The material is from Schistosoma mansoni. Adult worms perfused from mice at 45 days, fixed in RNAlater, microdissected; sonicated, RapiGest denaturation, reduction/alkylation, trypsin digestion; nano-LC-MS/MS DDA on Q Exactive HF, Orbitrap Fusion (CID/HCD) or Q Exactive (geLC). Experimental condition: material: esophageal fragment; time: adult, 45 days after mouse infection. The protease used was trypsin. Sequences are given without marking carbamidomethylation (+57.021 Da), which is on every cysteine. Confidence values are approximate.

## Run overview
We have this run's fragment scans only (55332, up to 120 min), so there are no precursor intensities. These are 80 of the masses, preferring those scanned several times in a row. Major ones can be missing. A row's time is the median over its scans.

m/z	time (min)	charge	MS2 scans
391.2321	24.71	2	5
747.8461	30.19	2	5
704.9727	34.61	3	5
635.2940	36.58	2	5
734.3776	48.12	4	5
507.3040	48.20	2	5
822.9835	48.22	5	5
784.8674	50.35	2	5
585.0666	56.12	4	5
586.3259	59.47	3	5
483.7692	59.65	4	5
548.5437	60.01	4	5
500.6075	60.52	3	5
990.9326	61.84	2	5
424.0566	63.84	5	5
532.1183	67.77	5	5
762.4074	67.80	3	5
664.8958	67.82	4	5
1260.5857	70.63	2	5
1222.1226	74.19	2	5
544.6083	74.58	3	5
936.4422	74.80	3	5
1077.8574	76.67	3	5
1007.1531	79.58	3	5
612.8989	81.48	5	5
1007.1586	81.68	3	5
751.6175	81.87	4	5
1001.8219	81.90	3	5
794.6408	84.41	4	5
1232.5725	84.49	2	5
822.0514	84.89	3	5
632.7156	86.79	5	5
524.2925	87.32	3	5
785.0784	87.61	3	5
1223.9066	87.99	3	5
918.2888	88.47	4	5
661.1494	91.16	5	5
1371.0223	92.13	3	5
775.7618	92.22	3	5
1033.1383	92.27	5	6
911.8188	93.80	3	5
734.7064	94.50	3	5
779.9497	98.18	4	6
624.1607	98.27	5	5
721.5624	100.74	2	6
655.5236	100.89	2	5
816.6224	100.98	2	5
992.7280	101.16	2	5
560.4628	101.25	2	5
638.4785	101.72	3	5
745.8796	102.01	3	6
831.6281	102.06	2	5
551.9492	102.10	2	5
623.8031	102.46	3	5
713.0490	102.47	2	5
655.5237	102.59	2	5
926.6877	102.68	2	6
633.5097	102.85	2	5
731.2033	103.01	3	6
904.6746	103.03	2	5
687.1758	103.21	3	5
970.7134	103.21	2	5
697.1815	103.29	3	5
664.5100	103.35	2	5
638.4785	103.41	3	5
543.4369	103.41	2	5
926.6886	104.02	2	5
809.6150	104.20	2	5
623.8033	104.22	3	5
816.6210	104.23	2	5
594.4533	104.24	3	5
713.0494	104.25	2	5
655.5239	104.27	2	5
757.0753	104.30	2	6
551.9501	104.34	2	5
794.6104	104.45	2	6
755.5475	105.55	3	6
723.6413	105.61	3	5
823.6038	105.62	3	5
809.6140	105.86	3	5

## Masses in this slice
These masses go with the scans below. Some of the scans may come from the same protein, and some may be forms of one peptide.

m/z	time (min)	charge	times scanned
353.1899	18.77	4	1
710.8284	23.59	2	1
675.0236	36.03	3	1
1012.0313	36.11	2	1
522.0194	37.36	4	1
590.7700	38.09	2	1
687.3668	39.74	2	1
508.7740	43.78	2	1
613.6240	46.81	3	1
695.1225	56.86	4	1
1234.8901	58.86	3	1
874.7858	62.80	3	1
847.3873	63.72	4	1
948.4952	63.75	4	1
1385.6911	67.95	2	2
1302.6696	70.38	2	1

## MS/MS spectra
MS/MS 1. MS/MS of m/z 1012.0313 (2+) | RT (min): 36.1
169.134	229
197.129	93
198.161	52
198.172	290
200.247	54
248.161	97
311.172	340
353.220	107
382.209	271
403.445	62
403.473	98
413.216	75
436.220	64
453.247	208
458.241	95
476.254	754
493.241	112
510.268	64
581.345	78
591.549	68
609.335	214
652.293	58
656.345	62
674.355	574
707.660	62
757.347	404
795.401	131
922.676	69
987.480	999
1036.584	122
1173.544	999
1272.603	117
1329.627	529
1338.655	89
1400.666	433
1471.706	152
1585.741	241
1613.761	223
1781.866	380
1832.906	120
Peptide matches:
* IKPVNAAGVGEPSEPTPMTK - 99%
Ions assigned:
169.134	229	PV-CO internal
197.129	93	PV internal
198.161	52	none
198.172	290	none
200.247	54	none
248.161	97	y2
311.172	340	PVN internal
353.220	107	none
382.209	271	PVNA internal
403.445	62	none
403.473	98	none
413.216	75	none
436.220	64	none
453.247	208	PVNAA internal
458.241	95	y4-H2O
476.254	754	y4
493.241	112	none
510.268	64	PVNAAG internal
581.345	78	none
591.549	68	none
609.335	214	none
652.293	58	none
656.345	62	y6-H2O
674.355	574	y6
707.660	62	none
757.347	404	none
795.401	131	none
922.676	69	none
987.480	999	y9
1036.584	122	b11
1173.544	999	y11
1272.603	117	y12
1329.627	529	y13
1338.655	89	none
1400.666	433	y14
1471.706	152	y15
1585.741	241	y16
1613.761	223	none
1781.866	380	y18
1832.906	120	none

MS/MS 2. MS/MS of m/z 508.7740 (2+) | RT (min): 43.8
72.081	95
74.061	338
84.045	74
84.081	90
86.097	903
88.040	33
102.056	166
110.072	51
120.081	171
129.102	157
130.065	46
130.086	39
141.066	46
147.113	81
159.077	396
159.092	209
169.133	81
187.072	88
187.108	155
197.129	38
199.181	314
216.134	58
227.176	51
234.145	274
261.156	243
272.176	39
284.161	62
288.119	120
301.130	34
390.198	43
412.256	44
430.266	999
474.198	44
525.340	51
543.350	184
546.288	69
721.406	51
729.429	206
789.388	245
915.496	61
Peptide matches:
* TGEWLPVSK - 99%
Ions assigned:
72.081	95	immonium V
74.061	338	a1
84.045	74	immonium E-H2O
84.081	90	immonium K-NH3
86.097	903	immonium L/I
88.040	33	none
102.056	166	immonium E
110.072	51	none
120.081	171	none
129.102	157	y1-H2O
130.065	46	none
130.086	39	y1-NH3
141.066	46	b2-H2O
147.113	81	y1
159.077	396	b2
159.092	209	immonium W
169.133	81	PV-CO internal
187.072	88	GE internal
187.108	155	VS internal
197.129	38	PV internal
199.181	314	none
216.134	58	y2-H2O
227.176	51	none
234.145	274	y2
261.156	243	none
272.176	39	y5²⁺
284.161	62	PVS internal
288.119	120	b3
301.130	34	none
390.198	43	none
412.256	44	y4-H2O
430.266	999	y4
474.198	44	b4
525.340	51	y5-H2O
543.350	184	y5
546.288	69	none
721.406	51	none
729.429	206	y6
789.388	245	none
915.496	61	y8

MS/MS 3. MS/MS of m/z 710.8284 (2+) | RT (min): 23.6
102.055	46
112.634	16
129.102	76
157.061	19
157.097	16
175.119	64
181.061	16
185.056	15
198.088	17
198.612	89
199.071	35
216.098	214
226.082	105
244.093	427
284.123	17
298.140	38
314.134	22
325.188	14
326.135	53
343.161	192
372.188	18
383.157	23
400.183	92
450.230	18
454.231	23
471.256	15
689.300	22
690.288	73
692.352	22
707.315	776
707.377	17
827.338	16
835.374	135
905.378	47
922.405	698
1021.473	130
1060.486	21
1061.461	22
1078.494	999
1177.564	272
Peptide matches:
* NEVGVSQPCSTSR - 99%
Ions assigned:
102.055	46	immonium E
112.634	16	none
129.102	76	VG-CO internal
157.061	19	none
157.097	16	VG internal
175.119	64	y1
181.061	16	none
185.056	15	none
198.088	17	none
198.612	89	none
199.071	35	none
216.098	214	a2
226.082	105	b2-H2O
244.093	427	b2
284.123	17	none
298.140	38	none
314.134	22	none
325.188	14	none
326.135	53	b3-NH3
343.161	192	b3
372.188	18	a4
383.157	23	b4-NH3
400.183	92	b4
450.230	18	y4
454.231	23	none
471.256	15	none
689.300	22	y6-H2O
690.288	73	y6-NH3
692.352	22	none
707.315	776	y6
707.377	17	none
827.338	16	none
835.374	135	y7
905.378	47	y8-NH3
922.405	698	y8
1021.473	130	y9
1060.486	21	y10-H2O
1061.461	22	y10-NH3
1078.494	999	y10
1177.564	272	y11

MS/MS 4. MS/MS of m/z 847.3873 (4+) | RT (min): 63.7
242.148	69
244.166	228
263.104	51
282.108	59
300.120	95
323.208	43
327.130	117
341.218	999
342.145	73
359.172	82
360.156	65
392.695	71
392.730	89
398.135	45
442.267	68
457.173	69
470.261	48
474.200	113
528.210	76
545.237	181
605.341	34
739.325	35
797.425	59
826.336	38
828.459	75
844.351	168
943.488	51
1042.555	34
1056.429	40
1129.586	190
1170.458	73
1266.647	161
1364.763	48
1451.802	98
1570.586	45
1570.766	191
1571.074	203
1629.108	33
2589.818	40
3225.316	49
Peptide matches:
* NPFDAPDSPDNLNMDSFDKHSVDLSWTPPK - 90%
Ions assigned:
242.148	69	none
244.166	228	y2
263.104	51	FD internal
282.108	59	PDS-H2O internal
300.120	95	PDS internal
323.208	43	y3-H2O
327.130	117	PDN internal
341.218	999	y3
342.145	73	b3-NH3
359.172	82	b3
360.156	65	PFD internal
392.695	71	none
392.730	89	none
398.135	45	none
442.267	68	y4
457.173	69	b4-NH3
470.261	48	none
474.200	113	b4
528.210	76	b5-NH3
545.237	181	b5
605.341	34	none
739.325	35	none
797.425	59	none
826.336	38	b8-H2O
828.459	75	y7
844.351	168	b8
943.488	51	y8
1042.555	34	y9
1056.429	40	b10
1129.586	190	y10
1170.458	73	none
1266.647	161	y11
1364.763	48	none
1451.802	98	none
1570.586	45	none
1570.766	191	none
1571.074	203	none
1629.108	33	none
2589.818	40	none
3225.316	49	none

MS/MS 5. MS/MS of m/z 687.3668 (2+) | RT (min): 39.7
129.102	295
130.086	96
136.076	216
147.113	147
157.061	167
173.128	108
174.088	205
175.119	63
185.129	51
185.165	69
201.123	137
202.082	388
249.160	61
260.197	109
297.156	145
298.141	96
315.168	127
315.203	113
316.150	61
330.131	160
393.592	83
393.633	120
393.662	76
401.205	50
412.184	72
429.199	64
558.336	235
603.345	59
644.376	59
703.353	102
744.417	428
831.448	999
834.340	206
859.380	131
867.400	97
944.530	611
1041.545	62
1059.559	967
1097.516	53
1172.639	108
Peptide matches:
* NSIDLSWSRPAK - 90%
Ions assigned:
129.102	295	y1-H2O
130.086	96	y1-NH3
136.076	216	none
147.113	147	y1
157.061	167	none
173.128	108	none
174.088	205	a2
175.119	63	none
185.129	51	none
185.165	69	none
201.123	137	y2-NH3
202.082	388	b2
249.160	61	none
260.197	109	none
297.156	145	b3-H2O
298.141	96	b3-NH3
315.168	127	b3
315.203	113	y3
316.150	61	SID internal
330.131	160	none
393.592	83	none
393.633	120	none
393.662	76	none
401.205	50	none
412.184	72	b4-H2O
429.199	64	none
558.336	235	y5
603.345	59	none
644.376	59	none
703.353	102	none
744.417	428	y6
831.448	999	y7
834.340	206	none
859.380	131	none
867.400	97	none
944.530	611	y8
1041.545	62	y9-H2O
1059.559	967	y9
1097.516	53	none
1172.639	108	y10

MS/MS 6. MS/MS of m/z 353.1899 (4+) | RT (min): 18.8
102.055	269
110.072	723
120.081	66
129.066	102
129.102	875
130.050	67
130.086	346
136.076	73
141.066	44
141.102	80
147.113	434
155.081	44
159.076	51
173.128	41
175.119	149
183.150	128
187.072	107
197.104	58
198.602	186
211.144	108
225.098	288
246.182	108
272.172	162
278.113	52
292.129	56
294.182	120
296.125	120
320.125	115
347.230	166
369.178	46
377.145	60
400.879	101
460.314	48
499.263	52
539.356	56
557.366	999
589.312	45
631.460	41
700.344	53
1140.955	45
Peptide matches:
* NEKGEASHPLTVK - 90%
Ions assigned:
102.055	269	immonium E
110.072	723	immonium H
120.081	66	none
129.066	102	none
129.102	875	y1-H2O
130.050	67	none
130.086	346	y1-NH3
136.076	73	none
141.066	44	AS-H2O internal
141.102	80	none
147.113	434	y1
155.081	44	none
159.076	51	AS internal
173.128	41	none
175.119	149	none
183.150	128	PL-CO internal
187.072	107	GE internal
197.104	58	SH-CO internal
198.602	186	none
211.144	108	PL internal
225.098	288	SH internal
246.182	108	y2
272.172	162	none
278.113	52	none
292.129	56	none
294.182	120	none
296.125	120	none
320.125	115	none
347.230	166	y3
369.178	46	none
377.145	60	none
400.879	101	none
460.314	48	y4
499.263	52	none
539.356	56	y5-H2O
557.366	999	y5
589.312	45	none
631.460	41	none
700.344	53	none
1140.955	45	none

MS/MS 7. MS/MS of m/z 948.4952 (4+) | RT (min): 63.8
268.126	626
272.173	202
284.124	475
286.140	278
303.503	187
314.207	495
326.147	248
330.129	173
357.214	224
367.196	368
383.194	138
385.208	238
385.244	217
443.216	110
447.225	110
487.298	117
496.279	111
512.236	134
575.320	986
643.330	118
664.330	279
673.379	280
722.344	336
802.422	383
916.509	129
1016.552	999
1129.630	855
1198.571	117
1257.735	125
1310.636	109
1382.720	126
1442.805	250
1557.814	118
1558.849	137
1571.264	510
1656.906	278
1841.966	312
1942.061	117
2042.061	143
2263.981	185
Peptide matches:
* SILAEEPSTVPDAPNNLTVADVDANKITLEWSKPR - 90%
Ions assigned:
268.126	626	none
272.173	202	y2
284.124	475	PDA internal
286.140	278	PST internal
303.503	187	none
314.207	495	b3
326.147	248	PNN internal
330.129	173	AEE internal
357.214	224	none
367.196	368	none
383.194	138	VPDA internal
385.208	238	PSTV internal
385.244	217	b4
443.216	110	LAEE internal
447.225	110	none
487.298	117	y4
496.279	111	b5-H2O
512.236	134	none
575.320	986	none
643.330	118	b6
664.330	279	none
673.379	280	y5
722.344	336	none
802.422	383	y6
916.509	129	none
1016.552	999	y8
1129.630	855	y9
1198.571	117	none
1257.735	125	y10
1310.636	109	b13
1382.720	126	y25²⁺
1442.805	250	y12
1557.814	118	none
1558.849	137	none
1571.264	510	none
1656.906	278	y14
1841.966	312	none
1942.061	117	y17
2042.061	143	none
2263.981	185	none

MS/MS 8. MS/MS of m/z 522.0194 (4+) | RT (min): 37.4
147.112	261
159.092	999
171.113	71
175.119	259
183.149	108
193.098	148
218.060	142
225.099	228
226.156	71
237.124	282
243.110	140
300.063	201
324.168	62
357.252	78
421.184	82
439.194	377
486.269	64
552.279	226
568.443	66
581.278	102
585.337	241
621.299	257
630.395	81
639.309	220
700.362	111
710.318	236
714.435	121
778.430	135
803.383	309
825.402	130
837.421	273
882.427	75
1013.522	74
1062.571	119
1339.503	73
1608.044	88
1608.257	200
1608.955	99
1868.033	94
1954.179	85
Peptide matches:
* HSVDLSWTPPKHDGGNPIK - 99%
Ions assigned:
147.112	261	y1
159.092	999	immonium W
171.113	71	none
175.119	259	none
183.149	108	none
193.098	148	none
218.060	142	none
225.099	228	b2
226.156	71	PK internal
237.124	282	none
243.110	140	none
300.063	201	none
324.168	62	b3
357.252	78	y3
421.184	82	b4-H2O
439.194	377	b4
486.269	64	none
552.279	226	b5
568.443	66	none
581.278	102	none
585.337	241	y6
621.299	257	b6-H2O
630.395	81	none
639.309	220	b6
700.362	111	y7
710.318	236	none
714.435	121	none
778.430	135	none
803.383	309	none
825.402	130	none
837.421	273	y8
882.427	75	none
1013.522	74	none
1062.571	119	y10
1339.503	73	none
1608.044	88	none
1608.257	200	none
1608.955	99	none
1868.033	94	none
1954.179	85	none

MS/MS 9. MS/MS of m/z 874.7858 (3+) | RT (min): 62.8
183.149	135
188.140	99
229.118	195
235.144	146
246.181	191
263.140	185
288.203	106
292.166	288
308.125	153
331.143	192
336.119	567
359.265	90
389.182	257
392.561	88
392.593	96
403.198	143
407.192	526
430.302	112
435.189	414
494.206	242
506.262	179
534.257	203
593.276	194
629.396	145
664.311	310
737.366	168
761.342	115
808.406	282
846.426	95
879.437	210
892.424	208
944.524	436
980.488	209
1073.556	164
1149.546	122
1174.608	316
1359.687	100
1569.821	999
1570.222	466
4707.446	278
Peptide matches:
* VN(+0.98)GYVVEYKPLNATEWEQAAIVK - 95%
Ions assigned:
183.149	135	none
188.140	99	none
229.118	195	none
235.144	146	none
246.181	191	y2
263.140	185	none
288.203	106	none
292.166	288	none
308.125	153	none
331.143	192	none
336.119	567	N(+0.98)GY internal
359.265	90	y3
389.182	257	none
392.561	88	none
392.593	96	none
403.198	143	none
407.192	526	a4
430.302	112	y4
435.189	414	b4
494.206	242	none
506.262	179	a5
534.257	203	b5
593.276	194	none
629.396	145	y6
664.311	310	none
737.366	168	none
761.342	115	none
808.406	282	none
846.426	95	none
879.437	210	none
892.424	208	none
944.524	436	y8
980.488	209	none
1073.556	164	y9
1149.546	122	none
1174.608	316	y10
1359.687	100	y12
1569.821	999	y14
1570.222	466	none
4707.446	278	none

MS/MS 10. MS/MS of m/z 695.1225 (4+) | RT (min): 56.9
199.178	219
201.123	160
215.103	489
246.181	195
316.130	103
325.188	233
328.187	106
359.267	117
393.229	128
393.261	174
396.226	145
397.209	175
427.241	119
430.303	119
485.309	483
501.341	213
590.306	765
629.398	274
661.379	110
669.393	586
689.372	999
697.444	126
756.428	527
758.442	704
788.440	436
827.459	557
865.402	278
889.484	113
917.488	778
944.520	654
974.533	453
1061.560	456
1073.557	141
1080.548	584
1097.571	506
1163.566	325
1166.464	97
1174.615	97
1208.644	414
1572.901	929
Against scan 9, the neutral mass is about 155.13 Da heavier. Shared peaks include that scan's y2, y3, y4, y6, y8, y9 and y10. Shifted by that mass: scan 9's b4 to 590.306 (b5 here), b5 to 689.372 (b6 here).
Peptide matches:
* RVNGYVVEYKPLNATEWEQAAIVK - 99%
Ions assigned:
199.178	219	none
201.123	160	none
215.103	489	none
246.181	195	y2
316.130	103	EW internal
325.188	233	PLN internal
328.187	106	VVE internal
359.267	117	y3
393.229	128	none
393.261	174	none
396.226	145	PLNA internal
397.209	175	none
427.241	119	b4
430.303	119	y4
485.309	483	none
501.341	213	y5
590.306	765	b5
629.398	274	y6
661.379	110	a6
669.393	586	none
689.372	999	b6
697.444	126	none
756.428	527	none
758.442	704	y7
788.440	436	b7
827.459	557	none
865.402	278	none
889.484	113	a8
917.488	778	b8
944.520	654	y8
974.533	453	none
1061.560	456	none
1073.557	141	y9
1080.548	584	b9
1097.571	506	none
1163.566	325	none
1166.464	97	none
1174.615	97	y10
1208.644	414	b10
1572.901	929	none

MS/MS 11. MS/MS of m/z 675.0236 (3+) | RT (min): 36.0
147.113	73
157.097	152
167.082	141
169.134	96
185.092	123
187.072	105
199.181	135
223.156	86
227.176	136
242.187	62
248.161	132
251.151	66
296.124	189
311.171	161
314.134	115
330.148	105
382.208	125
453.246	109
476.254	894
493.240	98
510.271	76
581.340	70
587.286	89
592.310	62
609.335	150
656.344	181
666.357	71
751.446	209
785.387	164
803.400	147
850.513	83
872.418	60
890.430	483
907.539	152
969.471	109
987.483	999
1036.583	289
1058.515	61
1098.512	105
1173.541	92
The same neutral mass as scan 1, at another charge and at about the same time. Shared peaks include scan 1's b11, y2, y4, y9 and y11.
Peptide matches:
* IKPVNAAGVGEPSEPTPMTK - 99%
Ions assigned:
147.113	73	y1
157.097	152	GV internal
167.082	141	PS-H2O internal
169.134	96	none
185.092	123	PS internal
187.072	105	GE internal
199.181	135	none
223.156	86	none
227.176	136	none
242.187	62	b2
248.161	132	y2
251.151	66	none
296.124	189	EPS-H2O internal
311.171	161	PVN internal
314.134	115	EPS internal
330.148	105	TPM internal
382.208	125	PVNA internal
453.246	109	PVNAA internal
476.254	894	y4
493.240	98	none
510.271	76	PVNAAG internal
581.340	70	none
587.286	89	none
592.310	62	none
609.335	150	none
656.344	181	y6-H2O
666.357	71	b14-H2O²⁺
751.446	209	b8
785.387	164	y7-H2O
803.400	147	y7
850.513	83	b9
872.418	60	y8-H2O
890.430	483	y8
907.539	152	b10
969.471	109	y9-H2O
987.483	999	y9
1036.583	289	b11
1058.515	61	none
1098.512	105	y10-H2O
1173.541	92	y11

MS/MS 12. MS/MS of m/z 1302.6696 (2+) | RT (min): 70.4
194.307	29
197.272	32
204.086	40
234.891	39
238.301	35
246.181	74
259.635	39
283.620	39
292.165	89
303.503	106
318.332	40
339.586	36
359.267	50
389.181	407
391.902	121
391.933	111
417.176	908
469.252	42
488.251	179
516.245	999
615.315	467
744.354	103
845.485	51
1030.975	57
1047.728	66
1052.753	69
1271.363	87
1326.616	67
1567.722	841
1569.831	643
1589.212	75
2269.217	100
Peptide matches:
* VN(-17.03)GYVVEYKPLNATEWEQAAIVK - 35%
Ions assigned:
194.307	29	none
197.272	32	none
204.086	40	none
234.891	39	none
238.301	35	none
246.181	74	y2
259.635	39	none
283.620	39	none
292.165	89	YK internal
303.503	106	none
318.332	40	none
339.586	36	none
359.267	50	y3
389.181	407	a4
391.902	121	none
391.933	111	none
417.176	908	b4
469.252	42	none
488.251	179	a5
516.245	999	b5
615.315	467	b6
744.354	103	b7
845.485	51	none
1030.975	57	none
1047.728	66	none
1052.753	69	none
1271.363	87	none
1326.616	67	none
1567.722	841	none
1569.831	643	y14
1589.212	75	none
2269.217	100	none

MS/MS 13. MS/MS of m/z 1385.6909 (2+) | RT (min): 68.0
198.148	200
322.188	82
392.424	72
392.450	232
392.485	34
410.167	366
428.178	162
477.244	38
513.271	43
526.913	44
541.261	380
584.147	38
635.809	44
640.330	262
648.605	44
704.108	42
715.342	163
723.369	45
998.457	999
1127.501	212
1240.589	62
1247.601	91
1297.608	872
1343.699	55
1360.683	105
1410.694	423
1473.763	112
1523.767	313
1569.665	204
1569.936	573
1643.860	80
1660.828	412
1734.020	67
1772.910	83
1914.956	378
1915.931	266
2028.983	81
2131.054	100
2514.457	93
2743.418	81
Peptide matches:
* (-17.03)-QATSGLVTNPSAHLIGLEPGETYEFR - 99%
Ions assigned:
198.148	200	none
322.188	82	y2
392.424	72	none
392.450	232	none
392.485	34	none
410.167	366	b5-H2O
428.178	162	b5
477.244	38	none
513.271	43	none
526.913	44	none
541.261	380	b6
584.147	38	none
635.809	44	none
640.330	262	b7
648.605	44	none
704.108	42	none
715.342	163	y5
723.369	45	b8-H2O
998.457	999	y8
1127.501	212	y9
1240.589	62	y10
1247.601	91	b13
1297.608	872	y11
1343.699	55	none
1360.683	105	b14
1410.694	423	y12
1473.763	112	b15
1523.767	313	y13
1569.665	204	none
1569.936	573	none
1643.860	80	b17
1660.828	412	y14
1734.020	67	none
1772.910	83	b18
1914.956	378	none
1915.931	266	y17
2028.983	81	none
2131.054	100	y19
2514.457	93	none
2743.418	81	none

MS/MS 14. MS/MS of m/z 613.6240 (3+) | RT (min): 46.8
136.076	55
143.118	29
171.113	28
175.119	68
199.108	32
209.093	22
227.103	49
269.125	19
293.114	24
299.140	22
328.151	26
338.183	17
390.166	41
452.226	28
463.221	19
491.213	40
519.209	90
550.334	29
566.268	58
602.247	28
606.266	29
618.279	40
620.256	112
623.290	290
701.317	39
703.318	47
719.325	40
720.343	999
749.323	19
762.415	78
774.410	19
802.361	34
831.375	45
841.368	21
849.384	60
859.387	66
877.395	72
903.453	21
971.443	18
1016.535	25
Peptide matches:
* TPEYEVTGLEPGNNYR - 99%
Ions assigned:
136.076	55	immonium Y
143.118	29	none
171.113	28	a2
175.119	68	y1
199.108	32	b2
209.093	22	PE-H2O internal
227.103	49	PE internal
269.125	19	PGN internal
293.114	24	EY internal
299.140	22	none
328.151	26	b3
338.183	17	y2
390.166	41	PEY internal
452.226	28	y3
463.221	19	a4
491.213	40	b4
519.209	90	PEYE internal
550.334	29	none
566.268	58	y4
602.247	28	b5-H2O
606.266	29	y5-NH3
618.279	40	PEYEV internal
620.256	112	b5
623.290	290	y5
701.317	39	b6-H2O
703.318	47	y6-NH3
719.325	40	b6
720.343	999	y6
749.323	19	none
762.415	78	none
774.410	19	none
802.361	34	b7-H2O
831.375	45	y7-H2O
841.368	21	none
849.384	60	y7
859.387	66	b8-H2O
877.395	72	b8
903.453	21	none
971.443	18	none
1016.535	25	none

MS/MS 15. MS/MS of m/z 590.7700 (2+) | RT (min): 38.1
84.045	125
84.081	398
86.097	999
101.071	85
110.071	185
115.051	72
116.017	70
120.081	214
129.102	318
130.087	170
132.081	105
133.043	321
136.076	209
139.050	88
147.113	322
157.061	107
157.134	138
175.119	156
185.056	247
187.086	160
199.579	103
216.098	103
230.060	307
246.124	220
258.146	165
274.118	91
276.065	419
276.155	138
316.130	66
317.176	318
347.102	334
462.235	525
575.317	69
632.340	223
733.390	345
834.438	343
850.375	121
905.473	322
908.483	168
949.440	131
Peptide matches:
* CDATTGIWEK - 99%
Ions assigned:
84.045	125	immonium E-H2O
84.081	398	immonium K-NH3
86.097	999	immonium L/I
101.071	85	none
110.071	185	none
115.051	72	none
116.017	70	none
120.081	214	none
129.102	318	y1-H2O
130.087	170	y1-NH3
132.081	105	none
133.043	321	a1
136.076	209	none
139.050	88	none
147.113	322	y1
157.061	107	none
157.134	138	none
175.119	156	none
185.056	247	none
187.086	160	none
199.579	103	none
216.098	103	none
230.060	307	none
246.124	220	none
258.146	165	y2-H2O
274.118	91	none
276.065	419	b2
276.155	138	y2
316.130	66	WE internal
317.176	318	none
347.102	334	b3
462.235	525	y3
575.317	69	y4
632.340	223	y5
733.390	345	y6
834.438	343	y7
850.375	121	none
905.473	322	y8
908.483	168	none
949.440	131	none

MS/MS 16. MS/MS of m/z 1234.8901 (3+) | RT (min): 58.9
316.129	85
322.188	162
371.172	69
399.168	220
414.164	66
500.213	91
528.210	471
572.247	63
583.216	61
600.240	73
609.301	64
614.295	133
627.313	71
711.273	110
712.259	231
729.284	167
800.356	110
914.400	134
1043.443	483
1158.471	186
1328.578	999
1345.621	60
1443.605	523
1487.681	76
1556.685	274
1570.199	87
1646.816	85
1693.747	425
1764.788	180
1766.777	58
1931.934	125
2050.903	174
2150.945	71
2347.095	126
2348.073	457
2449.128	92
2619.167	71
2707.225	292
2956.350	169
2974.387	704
Peptide matches:
* NSPDWEPAVSGNTPVTGTQAHIDGLDENGEYEFR - 99%
Ions assigned:
316.129	85	WE internal
322.188	162	y2
371.172	69	none
399.168	220	PDW internal
414.164	66	b4
500.213	91	none
528.210	471	PDWE internal
572.247	63	a5
583.216	61	b5-NH3
600.240	73	b5
609.301	64	none
614.295	133	y4
627.313	71	none
711.273	110	b6-H2O
712.259	231	b6-NH3
729.284	167	b6
800.356	110	y6
914.400	134	y7
1043.443	483	y8
1158.471	186	y9
1328.578	999	y11
1345.621	60	none
1443.605	523	y12
1487.681	76	y28²⁺
1556.685	274	y13
1570.199	87	none
1646.816	85	none
1693.747	425	y14
1764.788	180	y15
1766.777	58	none
1931.934	125	none
2050.903	174	y18
2150.945	71	none
2347.095	126	none
2348.073	457	y21
2449.128	92	y22
2619.167	71	none
2707.225	292	y25
2956.350	169	y28-H2O
2974.387	704	y28

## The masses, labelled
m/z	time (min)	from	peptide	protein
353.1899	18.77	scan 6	NEKGEASHPLTVK	non-specific serine/threonine protein kinase (A0A5K4ELN3)
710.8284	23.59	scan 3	NEVGVSQPCSTSR	non-specific serine/threonine protein kinase (A0A5K4ELN3)
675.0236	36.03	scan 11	IKPVNAAGVGEPSEPTPMTK	non-specific serine/threonine protein kinase (A0A5K4ELN3)
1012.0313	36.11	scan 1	IKPVNAAGVGEPSEPTPMTK	non-specific serine/threonine protein kinase (A0A5K4ELN3)
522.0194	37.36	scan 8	HSVDLSWTPPKHDGGNPIK	non-specific serine/threonine protein kinase (A0A5K4ELN3)
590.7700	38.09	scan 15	CDATTGIWEK	non-specific serine/threonine protein kinase (A0A5K4ELN3)
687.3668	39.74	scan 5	NSIDLSWSRPAK	non-specific serine/threonine protein kinase (A0A5K4ELN3)
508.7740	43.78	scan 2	TGEWLPVSK	non-specific serine/threonine protein kinase (A0A5K4ELN3)
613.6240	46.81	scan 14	TPEYEVTGLEPGNNYR	non-specific serine/threonine protein kinase (A0A5K4ELN3)
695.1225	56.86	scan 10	RVNGYVVEYKPLNATEWEQAAIVK	non-specific serine/threonine protein kinase (A0A5K4ELN3)
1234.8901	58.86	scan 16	NSPDWEPAVSGNTPVTGTQAHIDGLDENGEYEFR	non-specific serine/threonine protein kinase (A0A5K4ELN3)
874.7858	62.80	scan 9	VN(+0.98)GYVVEYKPLNATEWEQAAIVK	non-specific serine/threonine protein kinase (A0A5K4ELN3)
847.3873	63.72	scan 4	NPFDAPDSPDNLNMDSFDKHSVDLSWTPPK	non-specific serine/threonine protein kinase (A0A5K4ELN3)
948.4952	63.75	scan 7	SILAEEPSTVPDAPNNLTVADVDANKITLEWSKPR	non-specific serine/threonine protein kinase (A0A5K4ELN3)
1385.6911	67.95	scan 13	(-17.03)-QATSGLVTNPSAHLIGLEPGETYEFR	non-specific serine/threonine protein kinase (A0A5K4ELN3)
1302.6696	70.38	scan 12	VN(-17.03)GYVVEYKPLNATEWEQAAIVK (only a guess)	non-specific serine/threonine protein kinase (A0A5K4ELN3), if the peptide is right

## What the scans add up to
- Scans 1, 2, 3, 4, 5, 6, 7, 8, 9, 10, 11, 13, 14, 15 and 16: 14 peptides of non-specific serine/threonine protein kinase (A0A5K4ELN3). These scans cover residues 3368-3380, 3429-3437, 3441-3456, 3476-3510, 3516-3539, 3562-3574, 3599-3610, 3627-3680, 3727-3736, 3783-3820 and 3835-3860 of its 6393 residues. Scan 12 may belong here too.